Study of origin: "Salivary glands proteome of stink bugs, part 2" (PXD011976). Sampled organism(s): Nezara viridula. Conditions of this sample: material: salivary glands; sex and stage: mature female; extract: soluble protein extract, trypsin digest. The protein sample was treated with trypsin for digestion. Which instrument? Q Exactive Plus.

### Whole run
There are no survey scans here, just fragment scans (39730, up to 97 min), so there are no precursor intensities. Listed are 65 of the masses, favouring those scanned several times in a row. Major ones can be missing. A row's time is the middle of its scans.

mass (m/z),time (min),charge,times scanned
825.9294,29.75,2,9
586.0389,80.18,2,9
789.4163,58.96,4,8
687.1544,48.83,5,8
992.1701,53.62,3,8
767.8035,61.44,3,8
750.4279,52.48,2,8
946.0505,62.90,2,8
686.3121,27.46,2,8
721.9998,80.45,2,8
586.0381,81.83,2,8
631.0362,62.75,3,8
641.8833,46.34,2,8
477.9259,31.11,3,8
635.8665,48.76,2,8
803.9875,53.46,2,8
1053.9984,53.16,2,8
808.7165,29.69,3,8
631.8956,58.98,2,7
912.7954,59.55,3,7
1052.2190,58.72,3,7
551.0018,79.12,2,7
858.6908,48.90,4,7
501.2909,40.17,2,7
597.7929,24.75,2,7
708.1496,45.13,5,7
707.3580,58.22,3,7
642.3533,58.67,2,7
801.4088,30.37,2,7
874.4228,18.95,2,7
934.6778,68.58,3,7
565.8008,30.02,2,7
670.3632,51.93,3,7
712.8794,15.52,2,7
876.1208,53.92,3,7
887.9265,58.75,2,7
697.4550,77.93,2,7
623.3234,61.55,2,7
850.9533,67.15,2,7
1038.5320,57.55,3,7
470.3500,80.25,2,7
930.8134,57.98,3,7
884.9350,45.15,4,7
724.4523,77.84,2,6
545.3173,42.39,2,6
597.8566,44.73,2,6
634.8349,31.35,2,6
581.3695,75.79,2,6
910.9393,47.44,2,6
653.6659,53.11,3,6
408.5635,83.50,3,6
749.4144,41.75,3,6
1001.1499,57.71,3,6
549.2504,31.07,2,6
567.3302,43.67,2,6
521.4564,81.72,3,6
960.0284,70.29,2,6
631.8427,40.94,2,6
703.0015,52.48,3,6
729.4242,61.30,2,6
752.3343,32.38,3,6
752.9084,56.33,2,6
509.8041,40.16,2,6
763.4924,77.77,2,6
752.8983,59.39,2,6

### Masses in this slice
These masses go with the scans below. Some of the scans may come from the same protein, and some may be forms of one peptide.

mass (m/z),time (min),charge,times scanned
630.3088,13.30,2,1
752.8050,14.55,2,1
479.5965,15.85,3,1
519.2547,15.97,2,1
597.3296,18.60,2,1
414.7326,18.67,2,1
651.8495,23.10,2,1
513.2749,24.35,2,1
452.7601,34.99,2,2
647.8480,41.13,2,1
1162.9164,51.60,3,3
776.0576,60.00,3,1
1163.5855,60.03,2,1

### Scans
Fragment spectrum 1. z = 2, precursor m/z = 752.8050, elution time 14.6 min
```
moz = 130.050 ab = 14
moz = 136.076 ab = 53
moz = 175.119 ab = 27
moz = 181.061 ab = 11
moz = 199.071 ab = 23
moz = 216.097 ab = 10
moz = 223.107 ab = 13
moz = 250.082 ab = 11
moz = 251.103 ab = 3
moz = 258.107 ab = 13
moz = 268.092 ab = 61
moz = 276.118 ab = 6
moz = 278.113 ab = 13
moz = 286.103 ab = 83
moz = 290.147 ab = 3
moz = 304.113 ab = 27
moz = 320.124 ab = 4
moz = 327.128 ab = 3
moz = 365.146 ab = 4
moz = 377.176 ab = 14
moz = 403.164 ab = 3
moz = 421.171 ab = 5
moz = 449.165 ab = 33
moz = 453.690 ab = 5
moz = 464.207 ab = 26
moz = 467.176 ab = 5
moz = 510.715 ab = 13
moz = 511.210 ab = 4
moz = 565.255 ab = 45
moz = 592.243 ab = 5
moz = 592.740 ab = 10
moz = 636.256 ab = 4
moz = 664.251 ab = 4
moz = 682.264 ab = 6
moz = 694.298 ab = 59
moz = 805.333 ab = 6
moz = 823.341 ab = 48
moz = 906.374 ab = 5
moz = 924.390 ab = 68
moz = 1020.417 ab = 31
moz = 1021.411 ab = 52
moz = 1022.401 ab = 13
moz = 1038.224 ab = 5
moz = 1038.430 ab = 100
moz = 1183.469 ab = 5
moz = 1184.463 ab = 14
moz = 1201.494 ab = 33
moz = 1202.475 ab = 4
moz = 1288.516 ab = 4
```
Match: [Acetyl]-SSSYNTEETSSDR (prob. 99%)
Protein: Eukaryotic peptide chain release factor subunit 1 (NEZAVI_LOCUS9878, A0A9P0HEQ5)
Assignments:
130.050 → b1
136.076 → imm. Y
175.119 → y1
199.071 → b2-18
216.097 → int. NT
223.107 → int. SY-28
251.103 → int. SY
276.118 → a3
278.113 → int. YN
286.103 → b3-18
290.147 → y2
304.113 → b3
365.146 → int. SYN
377.176 → y3
403.164 → y7-18^2+
449.165 → b4-18
453.690 → y8-18^2+
464.207 → y4
467.176 → b4
510.715 → y9-18^2+
511.210 → y9-17^2+
565.255 → y5
592.243 → y10-18^2+
592.740 → y10-17^2+
636.256 → y11-17^2+
664.251 → b6-18
682.264 → b6
694.298 → y6
805.333 → y7-18
823.341 → y7
906.374 → y8-18
924.390 → y8
1020.417 → y9-18
1021.411 → y9-17
1038.430 → y9
1184.463 → y10-17
1201.494 → y10
1288.516 → y11

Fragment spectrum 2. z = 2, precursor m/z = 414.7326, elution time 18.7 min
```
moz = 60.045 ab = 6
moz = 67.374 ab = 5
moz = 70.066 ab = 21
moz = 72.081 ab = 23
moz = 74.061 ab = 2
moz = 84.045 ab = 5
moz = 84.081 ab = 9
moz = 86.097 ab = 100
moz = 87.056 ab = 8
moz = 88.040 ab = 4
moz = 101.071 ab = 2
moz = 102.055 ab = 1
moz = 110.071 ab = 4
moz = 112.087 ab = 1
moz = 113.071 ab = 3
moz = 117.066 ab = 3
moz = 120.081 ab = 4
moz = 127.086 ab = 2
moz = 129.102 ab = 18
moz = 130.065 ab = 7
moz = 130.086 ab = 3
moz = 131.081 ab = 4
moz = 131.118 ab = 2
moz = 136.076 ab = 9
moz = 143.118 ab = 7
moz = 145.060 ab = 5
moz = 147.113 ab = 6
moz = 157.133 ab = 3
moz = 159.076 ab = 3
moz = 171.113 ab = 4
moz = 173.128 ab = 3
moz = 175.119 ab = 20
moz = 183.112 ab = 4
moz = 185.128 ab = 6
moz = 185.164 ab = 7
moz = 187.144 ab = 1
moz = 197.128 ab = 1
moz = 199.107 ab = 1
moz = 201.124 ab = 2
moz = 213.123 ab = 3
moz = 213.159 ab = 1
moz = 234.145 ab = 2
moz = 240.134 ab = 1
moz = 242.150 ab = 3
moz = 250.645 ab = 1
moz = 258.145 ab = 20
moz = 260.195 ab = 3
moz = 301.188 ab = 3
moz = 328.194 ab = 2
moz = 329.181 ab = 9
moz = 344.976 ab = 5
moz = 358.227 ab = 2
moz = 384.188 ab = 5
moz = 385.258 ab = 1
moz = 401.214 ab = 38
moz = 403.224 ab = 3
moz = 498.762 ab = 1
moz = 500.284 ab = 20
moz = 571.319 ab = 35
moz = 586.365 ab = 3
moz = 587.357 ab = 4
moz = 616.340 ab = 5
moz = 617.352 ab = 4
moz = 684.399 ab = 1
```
Match: SGLAVPER (prob. 99%)
Protein: Mannosyl-oligosaccharide glucosidase (NEZAVI_LOCUS1339, A0A9P0E397)
Assignments:
60.045 → a1
70.066 → imm. P
72.081 → imm. V
84.045 → imm. E-18
86.097 → imm. L/I
102.055 → imm. E
112.087 → imm. R-17
117.066 → a2
143.118 → int. GL-28
145.060 → b2
157.133 → int. LA-28
171.113 → int. GL
175.119 → y1
185.128 → int. LA
197.128 → int. VP
240.134 → b3-18
242.150 → int. GLA
250.645 → y4^2+
258.145 → b3
301.188 → a4
329.181 → b4
384.188 → y3-17
401.214 → y3
500.284 → y4
571.319 → y5
684.399 → y6

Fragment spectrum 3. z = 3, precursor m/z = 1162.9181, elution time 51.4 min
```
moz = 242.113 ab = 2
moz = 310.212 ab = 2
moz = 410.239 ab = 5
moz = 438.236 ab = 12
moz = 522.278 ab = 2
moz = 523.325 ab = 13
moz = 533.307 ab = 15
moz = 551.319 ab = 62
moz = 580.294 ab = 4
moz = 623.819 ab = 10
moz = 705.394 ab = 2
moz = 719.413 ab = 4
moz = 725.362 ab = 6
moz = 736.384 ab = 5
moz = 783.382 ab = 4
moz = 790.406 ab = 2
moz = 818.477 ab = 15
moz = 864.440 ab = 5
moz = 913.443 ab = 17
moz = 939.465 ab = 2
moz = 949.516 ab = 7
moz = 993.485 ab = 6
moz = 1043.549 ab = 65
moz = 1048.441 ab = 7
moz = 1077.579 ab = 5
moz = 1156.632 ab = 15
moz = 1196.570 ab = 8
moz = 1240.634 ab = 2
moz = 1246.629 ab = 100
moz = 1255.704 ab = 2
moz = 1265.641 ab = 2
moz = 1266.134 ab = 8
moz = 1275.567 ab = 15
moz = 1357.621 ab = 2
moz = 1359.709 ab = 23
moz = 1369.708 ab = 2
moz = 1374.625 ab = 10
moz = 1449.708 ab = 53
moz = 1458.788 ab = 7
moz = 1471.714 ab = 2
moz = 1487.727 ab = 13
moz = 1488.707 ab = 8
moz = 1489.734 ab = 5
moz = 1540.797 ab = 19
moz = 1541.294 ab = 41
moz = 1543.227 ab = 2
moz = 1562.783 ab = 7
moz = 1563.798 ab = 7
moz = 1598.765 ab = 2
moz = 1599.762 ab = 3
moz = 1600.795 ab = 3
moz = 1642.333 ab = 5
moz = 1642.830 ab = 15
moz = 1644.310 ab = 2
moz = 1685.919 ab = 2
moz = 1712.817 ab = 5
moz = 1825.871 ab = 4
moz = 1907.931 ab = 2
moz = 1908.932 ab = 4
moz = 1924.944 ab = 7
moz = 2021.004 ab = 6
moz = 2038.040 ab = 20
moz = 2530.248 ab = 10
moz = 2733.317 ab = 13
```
Match: unidentified

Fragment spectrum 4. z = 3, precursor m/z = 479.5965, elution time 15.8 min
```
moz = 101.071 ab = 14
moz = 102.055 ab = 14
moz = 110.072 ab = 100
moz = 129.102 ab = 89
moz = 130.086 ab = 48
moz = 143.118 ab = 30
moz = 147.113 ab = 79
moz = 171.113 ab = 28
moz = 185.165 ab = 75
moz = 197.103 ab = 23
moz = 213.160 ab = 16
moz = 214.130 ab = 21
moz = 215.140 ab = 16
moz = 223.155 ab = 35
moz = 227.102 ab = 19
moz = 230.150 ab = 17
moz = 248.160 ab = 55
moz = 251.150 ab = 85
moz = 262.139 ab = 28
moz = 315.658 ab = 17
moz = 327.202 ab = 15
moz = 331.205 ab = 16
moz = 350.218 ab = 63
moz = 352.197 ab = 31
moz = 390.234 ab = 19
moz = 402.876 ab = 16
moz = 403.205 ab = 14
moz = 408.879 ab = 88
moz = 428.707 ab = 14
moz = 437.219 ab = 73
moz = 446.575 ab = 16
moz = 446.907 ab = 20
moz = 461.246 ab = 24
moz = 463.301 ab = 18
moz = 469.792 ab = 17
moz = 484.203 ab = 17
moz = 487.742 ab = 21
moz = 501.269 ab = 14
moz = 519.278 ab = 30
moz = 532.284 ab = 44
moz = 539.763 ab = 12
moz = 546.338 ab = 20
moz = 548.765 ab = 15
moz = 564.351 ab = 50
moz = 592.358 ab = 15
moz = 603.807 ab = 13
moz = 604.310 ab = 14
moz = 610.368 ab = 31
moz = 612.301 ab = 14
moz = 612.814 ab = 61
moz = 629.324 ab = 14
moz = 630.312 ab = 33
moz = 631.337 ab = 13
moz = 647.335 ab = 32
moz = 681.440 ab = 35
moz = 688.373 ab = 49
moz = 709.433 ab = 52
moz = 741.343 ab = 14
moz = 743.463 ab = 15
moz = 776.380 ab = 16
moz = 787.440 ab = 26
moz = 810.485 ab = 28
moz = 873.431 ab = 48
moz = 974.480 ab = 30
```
Match: VLHLTPEQEKDK (prob. 99%)
Protein: Eukaryotic peptide chain release factor subunit 1 (NEZAVI_LOCUS9878, A0A9P0HEQ5)
Assignments:
101.071 → imm. Q
102.055 → imm. E
110.072 → imm. H
129.102 → y1-18
130.086 → y1-17
147.113 → y1
185.165 → a2
213.160 → b2
215.140 → int. LT
223.155 → int. LH-28
227.102 → int. PE
251.150 → int. LH
262.139 → y2
315.658 → y5-17^2+
331.205 → b6^2+
350.218 → b3
352.197 → int. HLT
390.234 → y3
408.879 → y10^3+
428.707 → y7-17^2+
437.219 → y7^2+
446.575 → y11^3+
446.907 → y11^3+ 13C
463.301 → b4
484.203 → int. PEQE
487.742 → y8^2+
501.269 → y4-18
519.278 → y4
546.338 → b5-18
564.351 → b5
603.807 → y10-18^2+
604.310 → y10-18^2+ 13C
612.301 → int. PEQEK
612.814 → y10^2+
629.324 → y5-18
630.312 → y5-17
647.335 → y5
776.380 → y6
873.431 → y7
974.480 → y8

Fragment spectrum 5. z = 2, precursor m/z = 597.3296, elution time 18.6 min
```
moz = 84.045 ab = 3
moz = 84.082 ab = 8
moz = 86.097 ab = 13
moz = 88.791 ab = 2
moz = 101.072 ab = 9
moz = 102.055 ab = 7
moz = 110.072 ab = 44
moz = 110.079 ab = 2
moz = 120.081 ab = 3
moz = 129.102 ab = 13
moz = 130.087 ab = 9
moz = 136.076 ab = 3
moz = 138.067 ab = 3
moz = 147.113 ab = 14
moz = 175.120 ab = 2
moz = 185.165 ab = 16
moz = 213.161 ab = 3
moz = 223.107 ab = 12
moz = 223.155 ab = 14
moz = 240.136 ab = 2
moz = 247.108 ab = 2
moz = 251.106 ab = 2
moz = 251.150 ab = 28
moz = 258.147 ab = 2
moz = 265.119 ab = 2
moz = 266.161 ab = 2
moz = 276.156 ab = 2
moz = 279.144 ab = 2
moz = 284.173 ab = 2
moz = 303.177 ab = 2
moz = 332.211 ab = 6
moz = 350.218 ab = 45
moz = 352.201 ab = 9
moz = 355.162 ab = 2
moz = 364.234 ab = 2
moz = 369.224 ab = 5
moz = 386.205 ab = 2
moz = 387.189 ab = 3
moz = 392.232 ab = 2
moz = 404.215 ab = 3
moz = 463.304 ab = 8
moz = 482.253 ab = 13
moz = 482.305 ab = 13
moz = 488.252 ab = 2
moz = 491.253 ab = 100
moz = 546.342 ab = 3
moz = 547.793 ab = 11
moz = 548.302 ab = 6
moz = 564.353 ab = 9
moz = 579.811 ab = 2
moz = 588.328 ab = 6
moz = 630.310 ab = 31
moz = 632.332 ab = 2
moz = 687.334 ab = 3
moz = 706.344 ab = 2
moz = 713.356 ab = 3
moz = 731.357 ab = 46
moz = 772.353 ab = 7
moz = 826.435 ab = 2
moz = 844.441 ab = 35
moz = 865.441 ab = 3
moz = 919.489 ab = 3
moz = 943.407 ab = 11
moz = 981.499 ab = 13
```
Relative to scan 4, the neutral mass is about 243.12 Da lighter. Recurring here: that scan's b2, b3, b4, b5 and y1. Moved by the same mass, divided by the ion's charge: scan 4's y4 to 276.156 (y2 here), y5 to 404.215 (y3 here), y7 to 630.310 (y5 here), y8 to 731.357 (y6 here), y10^2+ to 491.253 (y8^2+ here).
Match: VLHLTPEQEK (prob. 99%)
Protein: Eukaryotic peptide chain release factor subunit 1 (NEZAVI_LOCUS9878, A0A9P0HEQ5)
Assignments:
84.045 → imm. E-18
84.082 → imm. K-17
86.097 → imm. L/I
101.072 → imm. Q
102.055 → imm. E
110.072 → imm. H
129.102 → y1-18
130.087 → y1-17
147.113 → y1
185.165 → a2
213.161 → b2
223.155 → int. LH-28
251.150 → int. LH
258.147 → y2-18
276.156 → y2
332.211 → b3-18
350.218 → b3
352.201 → int. HLT
355.162 → int. PEQ
364.234 → int. LHL
386.205 → y3-18
387.189 → y3-17
404.215 → y3
463.304 → b4
482.253 → y8-18^2+
491.253 → y8^2+
546.342 → b5-18
547.793 → y9^2+
564.353 → b5
588.328 → p-18^2+
630.310 → y5
731.357 → y6
826.435 → y7-18
844.441 → y7
981.499 → y8

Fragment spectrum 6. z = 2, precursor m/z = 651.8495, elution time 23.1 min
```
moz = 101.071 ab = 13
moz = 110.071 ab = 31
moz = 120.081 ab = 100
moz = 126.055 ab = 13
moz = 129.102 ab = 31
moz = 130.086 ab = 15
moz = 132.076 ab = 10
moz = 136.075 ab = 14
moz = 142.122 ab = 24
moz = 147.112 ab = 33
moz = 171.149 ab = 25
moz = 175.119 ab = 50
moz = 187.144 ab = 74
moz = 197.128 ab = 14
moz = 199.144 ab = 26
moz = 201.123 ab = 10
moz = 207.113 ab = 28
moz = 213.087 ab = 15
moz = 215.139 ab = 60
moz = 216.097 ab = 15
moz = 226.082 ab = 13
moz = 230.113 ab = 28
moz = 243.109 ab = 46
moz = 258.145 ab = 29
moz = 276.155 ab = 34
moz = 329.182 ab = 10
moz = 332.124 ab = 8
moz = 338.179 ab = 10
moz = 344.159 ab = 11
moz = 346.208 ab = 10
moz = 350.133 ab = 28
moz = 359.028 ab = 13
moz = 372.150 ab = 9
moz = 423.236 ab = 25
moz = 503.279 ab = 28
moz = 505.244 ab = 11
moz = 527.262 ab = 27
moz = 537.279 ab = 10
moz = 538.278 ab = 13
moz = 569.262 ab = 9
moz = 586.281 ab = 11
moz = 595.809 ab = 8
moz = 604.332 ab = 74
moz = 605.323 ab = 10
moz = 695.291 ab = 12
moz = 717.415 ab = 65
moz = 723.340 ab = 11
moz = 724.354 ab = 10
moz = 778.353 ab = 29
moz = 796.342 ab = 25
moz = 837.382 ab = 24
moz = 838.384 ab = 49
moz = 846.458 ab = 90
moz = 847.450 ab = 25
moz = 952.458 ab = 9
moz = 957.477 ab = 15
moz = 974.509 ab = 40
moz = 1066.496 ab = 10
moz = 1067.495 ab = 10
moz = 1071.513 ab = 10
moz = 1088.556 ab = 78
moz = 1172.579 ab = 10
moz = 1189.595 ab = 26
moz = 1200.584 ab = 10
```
Match: ITNQELTNIEK (prob. 99%)
Protein: Kinesin motor domain-containing protein (NEZAVI_LOCUS6682, A0A9P0MJD2)
Assignments:
101.071 → imm. Q
129.102 → y1-18
130.086 → y1-17
147.112 → y1
187.144 → a2
197.128 → b2-18
215.139 → b2
216.097 → int. TN
243.109 → int. NQ
258.145 → y2-18
276.155 → y2
329.182 → b3
372.150 → int. NQE
503.279 → y4
569.262 → b5-17
586.281 → b5
604.332 → y5
717.415 → y6
846.458 → y7
957.477 → y8-17
974.509 → y8
1071.513 → y9-17
1088.556 → y9
1172.579 → y10-17
1189.595 → y10

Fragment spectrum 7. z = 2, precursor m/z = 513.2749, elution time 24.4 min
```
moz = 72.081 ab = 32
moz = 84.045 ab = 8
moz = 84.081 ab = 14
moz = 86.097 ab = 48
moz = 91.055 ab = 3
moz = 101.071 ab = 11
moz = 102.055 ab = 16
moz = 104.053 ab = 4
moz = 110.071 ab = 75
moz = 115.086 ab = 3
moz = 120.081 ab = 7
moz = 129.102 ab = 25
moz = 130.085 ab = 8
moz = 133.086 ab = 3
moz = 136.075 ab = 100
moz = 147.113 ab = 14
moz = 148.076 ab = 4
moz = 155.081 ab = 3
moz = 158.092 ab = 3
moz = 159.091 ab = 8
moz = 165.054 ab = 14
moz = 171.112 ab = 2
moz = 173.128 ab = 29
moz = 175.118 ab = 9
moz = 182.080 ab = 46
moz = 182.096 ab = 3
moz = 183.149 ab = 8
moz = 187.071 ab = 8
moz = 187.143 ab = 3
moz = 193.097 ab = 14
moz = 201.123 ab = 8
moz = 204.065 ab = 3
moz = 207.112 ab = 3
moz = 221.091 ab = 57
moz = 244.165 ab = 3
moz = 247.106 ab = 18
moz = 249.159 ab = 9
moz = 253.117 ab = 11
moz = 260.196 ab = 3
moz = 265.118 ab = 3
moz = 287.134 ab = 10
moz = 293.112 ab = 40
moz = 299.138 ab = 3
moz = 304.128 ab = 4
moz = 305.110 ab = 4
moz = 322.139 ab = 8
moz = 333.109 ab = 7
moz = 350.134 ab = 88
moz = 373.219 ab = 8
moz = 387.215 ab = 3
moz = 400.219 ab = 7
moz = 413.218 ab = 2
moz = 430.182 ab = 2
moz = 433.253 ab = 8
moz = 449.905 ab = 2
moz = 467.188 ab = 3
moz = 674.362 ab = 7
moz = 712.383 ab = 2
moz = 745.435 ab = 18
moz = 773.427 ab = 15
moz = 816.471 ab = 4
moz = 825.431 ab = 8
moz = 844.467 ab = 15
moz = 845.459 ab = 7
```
Match: none found

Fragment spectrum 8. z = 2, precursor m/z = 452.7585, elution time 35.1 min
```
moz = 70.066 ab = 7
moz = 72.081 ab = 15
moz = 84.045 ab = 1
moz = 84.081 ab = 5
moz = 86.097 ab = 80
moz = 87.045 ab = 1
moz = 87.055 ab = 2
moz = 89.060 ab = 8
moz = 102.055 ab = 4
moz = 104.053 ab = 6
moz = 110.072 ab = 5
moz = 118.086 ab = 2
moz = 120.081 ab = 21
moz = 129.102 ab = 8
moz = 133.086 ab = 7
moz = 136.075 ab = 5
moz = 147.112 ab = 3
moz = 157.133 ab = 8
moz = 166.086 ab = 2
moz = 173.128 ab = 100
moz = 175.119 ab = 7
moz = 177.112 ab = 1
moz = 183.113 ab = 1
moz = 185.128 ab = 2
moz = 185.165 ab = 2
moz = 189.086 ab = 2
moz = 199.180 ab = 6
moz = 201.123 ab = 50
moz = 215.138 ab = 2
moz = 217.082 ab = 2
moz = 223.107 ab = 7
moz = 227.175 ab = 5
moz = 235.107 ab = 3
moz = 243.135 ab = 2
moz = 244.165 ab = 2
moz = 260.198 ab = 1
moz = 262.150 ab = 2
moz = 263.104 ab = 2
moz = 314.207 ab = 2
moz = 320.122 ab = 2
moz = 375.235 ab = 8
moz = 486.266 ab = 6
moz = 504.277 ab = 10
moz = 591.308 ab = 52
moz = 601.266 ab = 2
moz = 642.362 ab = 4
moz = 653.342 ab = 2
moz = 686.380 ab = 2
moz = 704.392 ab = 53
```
Match: SLLSELSR (prob. 99%)
Protein: Kinesin motor domain-containing protein (NEZAVI_LOCUS6682, A0A9P0MJD2)
Assignments:
84.045 → imm. E-18
86.097 → imm. L/I
102.055 → imm. E
173.128 → a2
175.119 → y1
183.113 → b2-18
189.086 → int. SE-28
199.180 → int. LL-28
201.123 → b2
215.138 → int. EL-28
217.082 → int. SE
227.175 → int. LL
243.135 → int. EL
262.150 → y2
314.207 → b3
375.235 → y3
486.266 → y4-18
504.277 → y4
591.308 → y5
686.380 → y6-18
704.392 → y6

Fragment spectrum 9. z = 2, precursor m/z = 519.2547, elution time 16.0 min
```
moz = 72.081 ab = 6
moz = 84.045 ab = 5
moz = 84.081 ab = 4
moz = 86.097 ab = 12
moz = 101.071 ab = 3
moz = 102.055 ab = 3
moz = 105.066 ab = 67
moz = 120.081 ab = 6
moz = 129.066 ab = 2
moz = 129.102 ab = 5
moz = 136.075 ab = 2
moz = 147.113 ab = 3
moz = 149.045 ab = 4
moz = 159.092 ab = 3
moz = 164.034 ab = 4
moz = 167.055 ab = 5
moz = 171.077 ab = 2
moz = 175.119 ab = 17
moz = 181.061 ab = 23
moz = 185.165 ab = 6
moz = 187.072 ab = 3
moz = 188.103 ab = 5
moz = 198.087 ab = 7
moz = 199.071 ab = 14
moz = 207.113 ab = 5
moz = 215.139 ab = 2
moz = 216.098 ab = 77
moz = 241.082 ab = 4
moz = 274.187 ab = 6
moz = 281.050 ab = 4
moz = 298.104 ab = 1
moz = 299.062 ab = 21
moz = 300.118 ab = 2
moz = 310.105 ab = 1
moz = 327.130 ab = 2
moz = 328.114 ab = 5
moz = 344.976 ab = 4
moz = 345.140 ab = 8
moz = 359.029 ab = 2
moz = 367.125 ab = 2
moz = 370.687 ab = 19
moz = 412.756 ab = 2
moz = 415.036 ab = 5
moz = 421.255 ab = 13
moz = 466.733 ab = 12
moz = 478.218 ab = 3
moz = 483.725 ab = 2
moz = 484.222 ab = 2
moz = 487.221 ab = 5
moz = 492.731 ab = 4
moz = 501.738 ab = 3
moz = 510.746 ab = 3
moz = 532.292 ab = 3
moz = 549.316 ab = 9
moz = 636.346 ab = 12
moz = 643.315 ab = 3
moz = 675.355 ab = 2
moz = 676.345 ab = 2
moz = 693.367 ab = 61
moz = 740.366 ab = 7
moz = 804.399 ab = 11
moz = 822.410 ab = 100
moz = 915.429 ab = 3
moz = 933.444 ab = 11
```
Match: SQEGSQFVR (prob. 99%)
Protein: Eukaryotic peptide chain release factor subunit 1 (NEZAVI_LOCUS9878, A0A9P0HEQ5)
Assignments:
72.081 → imm. V
84.045 → imm. E-18
101.071 → imm. Q
102.055 → imm. E
120.081 → imm. F
175.119 → y1
187.072 → int. EG
188.103 → a2
198.087 → b2-18
199.071 → b2-17
216.098 → b2
274.187 → y2
327.130 → b3-18
328.114 → b3-17
345.140 → b3
421.255 → y3
466.733 → y8-18^2+
510.746 → p-17^2+
532.292 → y4-17
549.316 → y4
636.346 → y5
675.355 → y6-18
676.345 → y6-17
693.367 → y6
804.399 → y7-18
822.410 → y7
933.444 → y8-17

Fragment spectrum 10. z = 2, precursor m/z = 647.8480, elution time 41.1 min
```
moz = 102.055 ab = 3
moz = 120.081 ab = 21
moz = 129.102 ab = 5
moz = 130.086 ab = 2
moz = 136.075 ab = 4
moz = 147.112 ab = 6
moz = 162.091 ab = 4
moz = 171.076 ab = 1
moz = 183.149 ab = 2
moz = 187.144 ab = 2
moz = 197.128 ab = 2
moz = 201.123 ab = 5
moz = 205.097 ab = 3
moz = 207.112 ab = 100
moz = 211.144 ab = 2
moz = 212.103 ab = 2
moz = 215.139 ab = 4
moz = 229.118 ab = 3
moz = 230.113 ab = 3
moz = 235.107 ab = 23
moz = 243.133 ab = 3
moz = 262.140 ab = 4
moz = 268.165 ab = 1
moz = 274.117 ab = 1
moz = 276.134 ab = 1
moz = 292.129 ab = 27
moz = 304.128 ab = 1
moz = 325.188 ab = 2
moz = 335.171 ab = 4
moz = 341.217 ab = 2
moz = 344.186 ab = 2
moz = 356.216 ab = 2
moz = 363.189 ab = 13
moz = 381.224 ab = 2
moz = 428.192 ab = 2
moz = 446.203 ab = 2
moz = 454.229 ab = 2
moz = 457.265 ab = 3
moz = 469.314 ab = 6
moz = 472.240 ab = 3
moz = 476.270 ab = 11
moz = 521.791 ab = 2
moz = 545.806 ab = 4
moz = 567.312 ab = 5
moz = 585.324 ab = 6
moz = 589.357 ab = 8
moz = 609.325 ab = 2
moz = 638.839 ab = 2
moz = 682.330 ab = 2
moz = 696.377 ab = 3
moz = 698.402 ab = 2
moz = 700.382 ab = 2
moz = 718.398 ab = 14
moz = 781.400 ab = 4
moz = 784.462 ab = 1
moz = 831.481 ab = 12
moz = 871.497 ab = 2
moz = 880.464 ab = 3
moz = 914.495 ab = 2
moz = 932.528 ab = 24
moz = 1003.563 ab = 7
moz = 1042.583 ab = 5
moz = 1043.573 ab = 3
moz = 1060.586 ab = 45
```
Match: SFGATLEIITDK (prob. 99%)
Protein: Eukaryotic peptide chain release factor subunit 1 (NEZAVI_LOCUS9878, A0A9P0HEQ5)
Assignments:
102.055 → imm. E
120.081 → imm. F
129.102 → y1-18
130.086 → y1-17
147.112 → y1
187.144 → int. TL-28
197.128 → int. TL-18
205.097 → int. FG
207.112 → a2
212.103 → int. GAT-18
215.139 → int. TL
230.113 → int. GAT
235.107 → b2
243.133 → int. LE
262.140 → y2
274.117 → b3-18
276.134 → int. FGA
292.129 → b3
356.216 → int. LEI
363.189 → y3
446.203 → b5-18
457.265 → int. TLEI
476.270 → y4
521.791 → y10-18^2+
589.357 → y5
638.839 → p-18^2+
700.382 → y6-18
718.398 → y6
831.481 → y7
914.495 → b9-18
932.528 → y8
1003.563 → y9
1042.583 → y10-18
1060.586 → y10

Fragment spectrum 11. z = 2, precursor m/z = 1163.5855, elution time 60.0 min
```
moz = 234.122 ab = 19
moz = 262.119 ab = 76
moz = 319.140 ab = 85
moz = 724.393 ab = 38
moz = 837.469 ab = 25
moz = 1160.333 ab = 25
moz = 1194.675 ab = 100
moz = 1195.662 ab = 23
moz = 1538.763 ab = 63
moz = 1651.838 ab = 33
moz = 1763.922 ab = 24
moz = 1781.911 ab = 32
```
Match: NFGVQELNDDPFILTTEFVK (prob. 90%)
Protein: Mannosyl-oligosaccharide glucosidase (NEZAVI_LOCUS1339, A0A9P0E397)
Assignments:
234.122 → a2
262.119 → b2
319.140 → b3
724.393 → y6
837.469 → y7
1194.675 → y10
1538.763 → y13
1651.838 → y14

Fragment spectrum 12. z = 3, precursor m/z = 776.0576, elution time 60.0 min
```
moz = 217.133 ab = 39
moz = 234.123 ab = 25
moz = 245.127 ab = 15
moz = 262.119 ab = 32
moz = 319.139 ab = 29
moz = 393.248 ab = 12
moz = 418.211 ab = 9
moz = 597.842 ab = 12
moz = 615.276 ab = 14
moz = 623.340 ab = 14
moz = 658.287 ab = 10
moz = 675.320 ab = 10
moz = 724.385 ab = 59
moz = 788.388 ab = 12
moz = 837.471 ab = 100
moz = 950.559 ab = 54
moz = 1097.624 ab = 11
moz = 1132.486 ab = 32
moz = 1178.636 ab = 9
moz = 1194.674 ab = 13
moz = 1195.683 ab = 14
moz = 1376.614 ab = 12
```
Same neutral mass as scan 11, at another charge and at about the same time. The peaks in common include scan 11's b2, b3, y6, y7 and y10.
Match: NFGVQELNDDPFILTTEFVK (prob. 99%)
Protein: Mannosyl-oligosaccharide glucosidase (NEZAVI_LOCUS1339, A0A9P0E397)
Assignments:
217.133 → int. PF-28
234.123 → a2
245.127 → int. PF
262.119 → b2
319.139 → b3
393.248 → y3
418.211 → b4
597.842 → y10^2+
623.340 → y5
658.287 → b6-17
675.320 → b6
724.385 → y6
788.388 → b7
837.471 → y7
950.559 → y8
1097.624 → y9
1132.486 → b10
1194.674 → y10
1195.683 → y10 13C
1376.614 → b12

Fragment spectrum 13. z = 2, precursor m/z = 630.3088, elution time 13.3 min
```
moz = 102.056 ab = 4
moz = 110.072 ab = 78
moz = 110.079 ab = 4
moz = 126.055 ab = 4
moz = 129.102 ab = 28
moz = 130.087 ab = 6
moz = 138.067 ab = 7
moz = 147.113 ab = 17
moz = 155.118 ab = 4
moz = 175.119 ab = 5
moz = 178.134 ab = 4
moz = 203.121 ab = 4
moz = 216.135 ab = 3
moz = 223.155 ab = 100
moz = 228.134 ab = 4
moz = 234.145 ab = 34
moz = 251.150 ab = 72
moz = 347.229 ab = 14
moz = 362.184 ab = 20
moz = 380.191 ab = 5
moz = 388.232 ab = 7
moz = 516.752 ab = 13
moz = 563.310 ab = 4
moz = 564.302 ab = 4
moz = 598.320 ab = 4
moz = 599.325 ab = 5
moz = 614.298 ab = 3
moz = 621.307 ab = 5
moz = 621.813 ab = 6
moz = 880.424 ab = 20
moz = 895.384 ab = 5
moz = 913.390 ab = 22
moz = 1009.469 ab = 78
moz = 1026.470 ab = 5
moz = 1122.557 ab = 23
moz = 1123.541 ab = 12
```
Match: HIESTESELSK (prob. 99%)
Protein: Kinesin motor domain-containing protein (NEZAVI_LOCUS6682, A0A9P0MJD2)
Assignments:
102.056 → imm. E
110.072 → imm. H
129.102 → y1-18
130.087 → y1-17
147.113 → y1
216.135 → y2-18
223.155 → a2
234.145 → y2
251.150 → b2
347.229 → y3
362.184 → b3-18
380.191 → b3
621.307 → p-18^2+
621.813 → p-18^2+ 13C
880.424 → y8
895.384 → b8-18
913.390 → b8
1009.469 → y9
1026.470 → b9
1122.557 → y10

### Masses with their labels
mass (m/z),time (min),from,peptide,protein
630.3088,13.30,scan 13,HIESTESELSK,Kinesin motor domain-containing protein (A0A9P0MJD2)
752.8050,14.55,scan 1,[Acetyl]-SSSYNTEETSSDR,Eukaryotic peptide chain release factor subunit 1 (A0A9P0HEQ5)
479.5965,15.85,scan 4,VLHLTPEQEKDK,Eukaryotic peptide chain release factor subunit 1 (A0A9P0HEQ5)
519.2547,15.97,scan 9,SQEGSQFVR,Eukaryotic peptide chain release factor subunit 1 (A0A9P0HEQ5)
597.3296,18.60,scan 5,VLHLTPEQEK,Eukaryotic peptide chain release factor subunit 1 (A0A9P0HEQ5)
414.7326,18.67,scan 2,SGLAVPER,Mannosyl-oligosaccharide glucosidase (A0A9P0E397)
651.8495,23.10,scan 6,ITNQELTNIEK,Kinesin motor domain-containing protein (A0A9P0MJD2)
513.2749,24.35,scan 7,unknown,-
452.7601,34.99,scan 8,SLLSELSR,Kinesin motor domain-containing protein (A0A9P0MJD2)
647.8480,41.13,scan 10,SFGATLEIITDK,Eukaryotic peptide chain release factor subunit 1 (A0A9P0HEQ5)
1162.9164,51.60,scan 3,unknown,-
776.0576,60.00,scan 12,NFGVQELNDDPFILTTEFVK,Mannosyl-oligosaccharide glucosidase (A0A9P0E397)
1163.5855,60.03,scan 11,NFGVQELNDDPFILTTEFVK,Mannosyl-oligosaccharide glucosidase (A0A9P0E397)

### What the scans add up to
- Scans 1, 4, 5, 9 and 10: 5 peptides of Eukaryotic peptide chain release factor subunit 1 (NEZAVI_LOCUS9878, A0A9P0HEQ5). These scans cover residues 2-14, 347-358 and 388-408 of its 441 residues.
- Scans 2, 11 and 12: 2 peptides of Mannosyl-oligosaccharide glucosidase (NEZAVI_LOCUS1339, A0A9P0E397). These scans cover residues 71-78 and 140-159 of its 788 residues.
- Scans 6, 8 and 13: 3 peptides of Kinesin motor domain-containing protein (NEZAVI_LOCUS6682, A0A9P0MJD2). These scans cover residues 93-100, 135-145 and 515-525 of its 815 residues.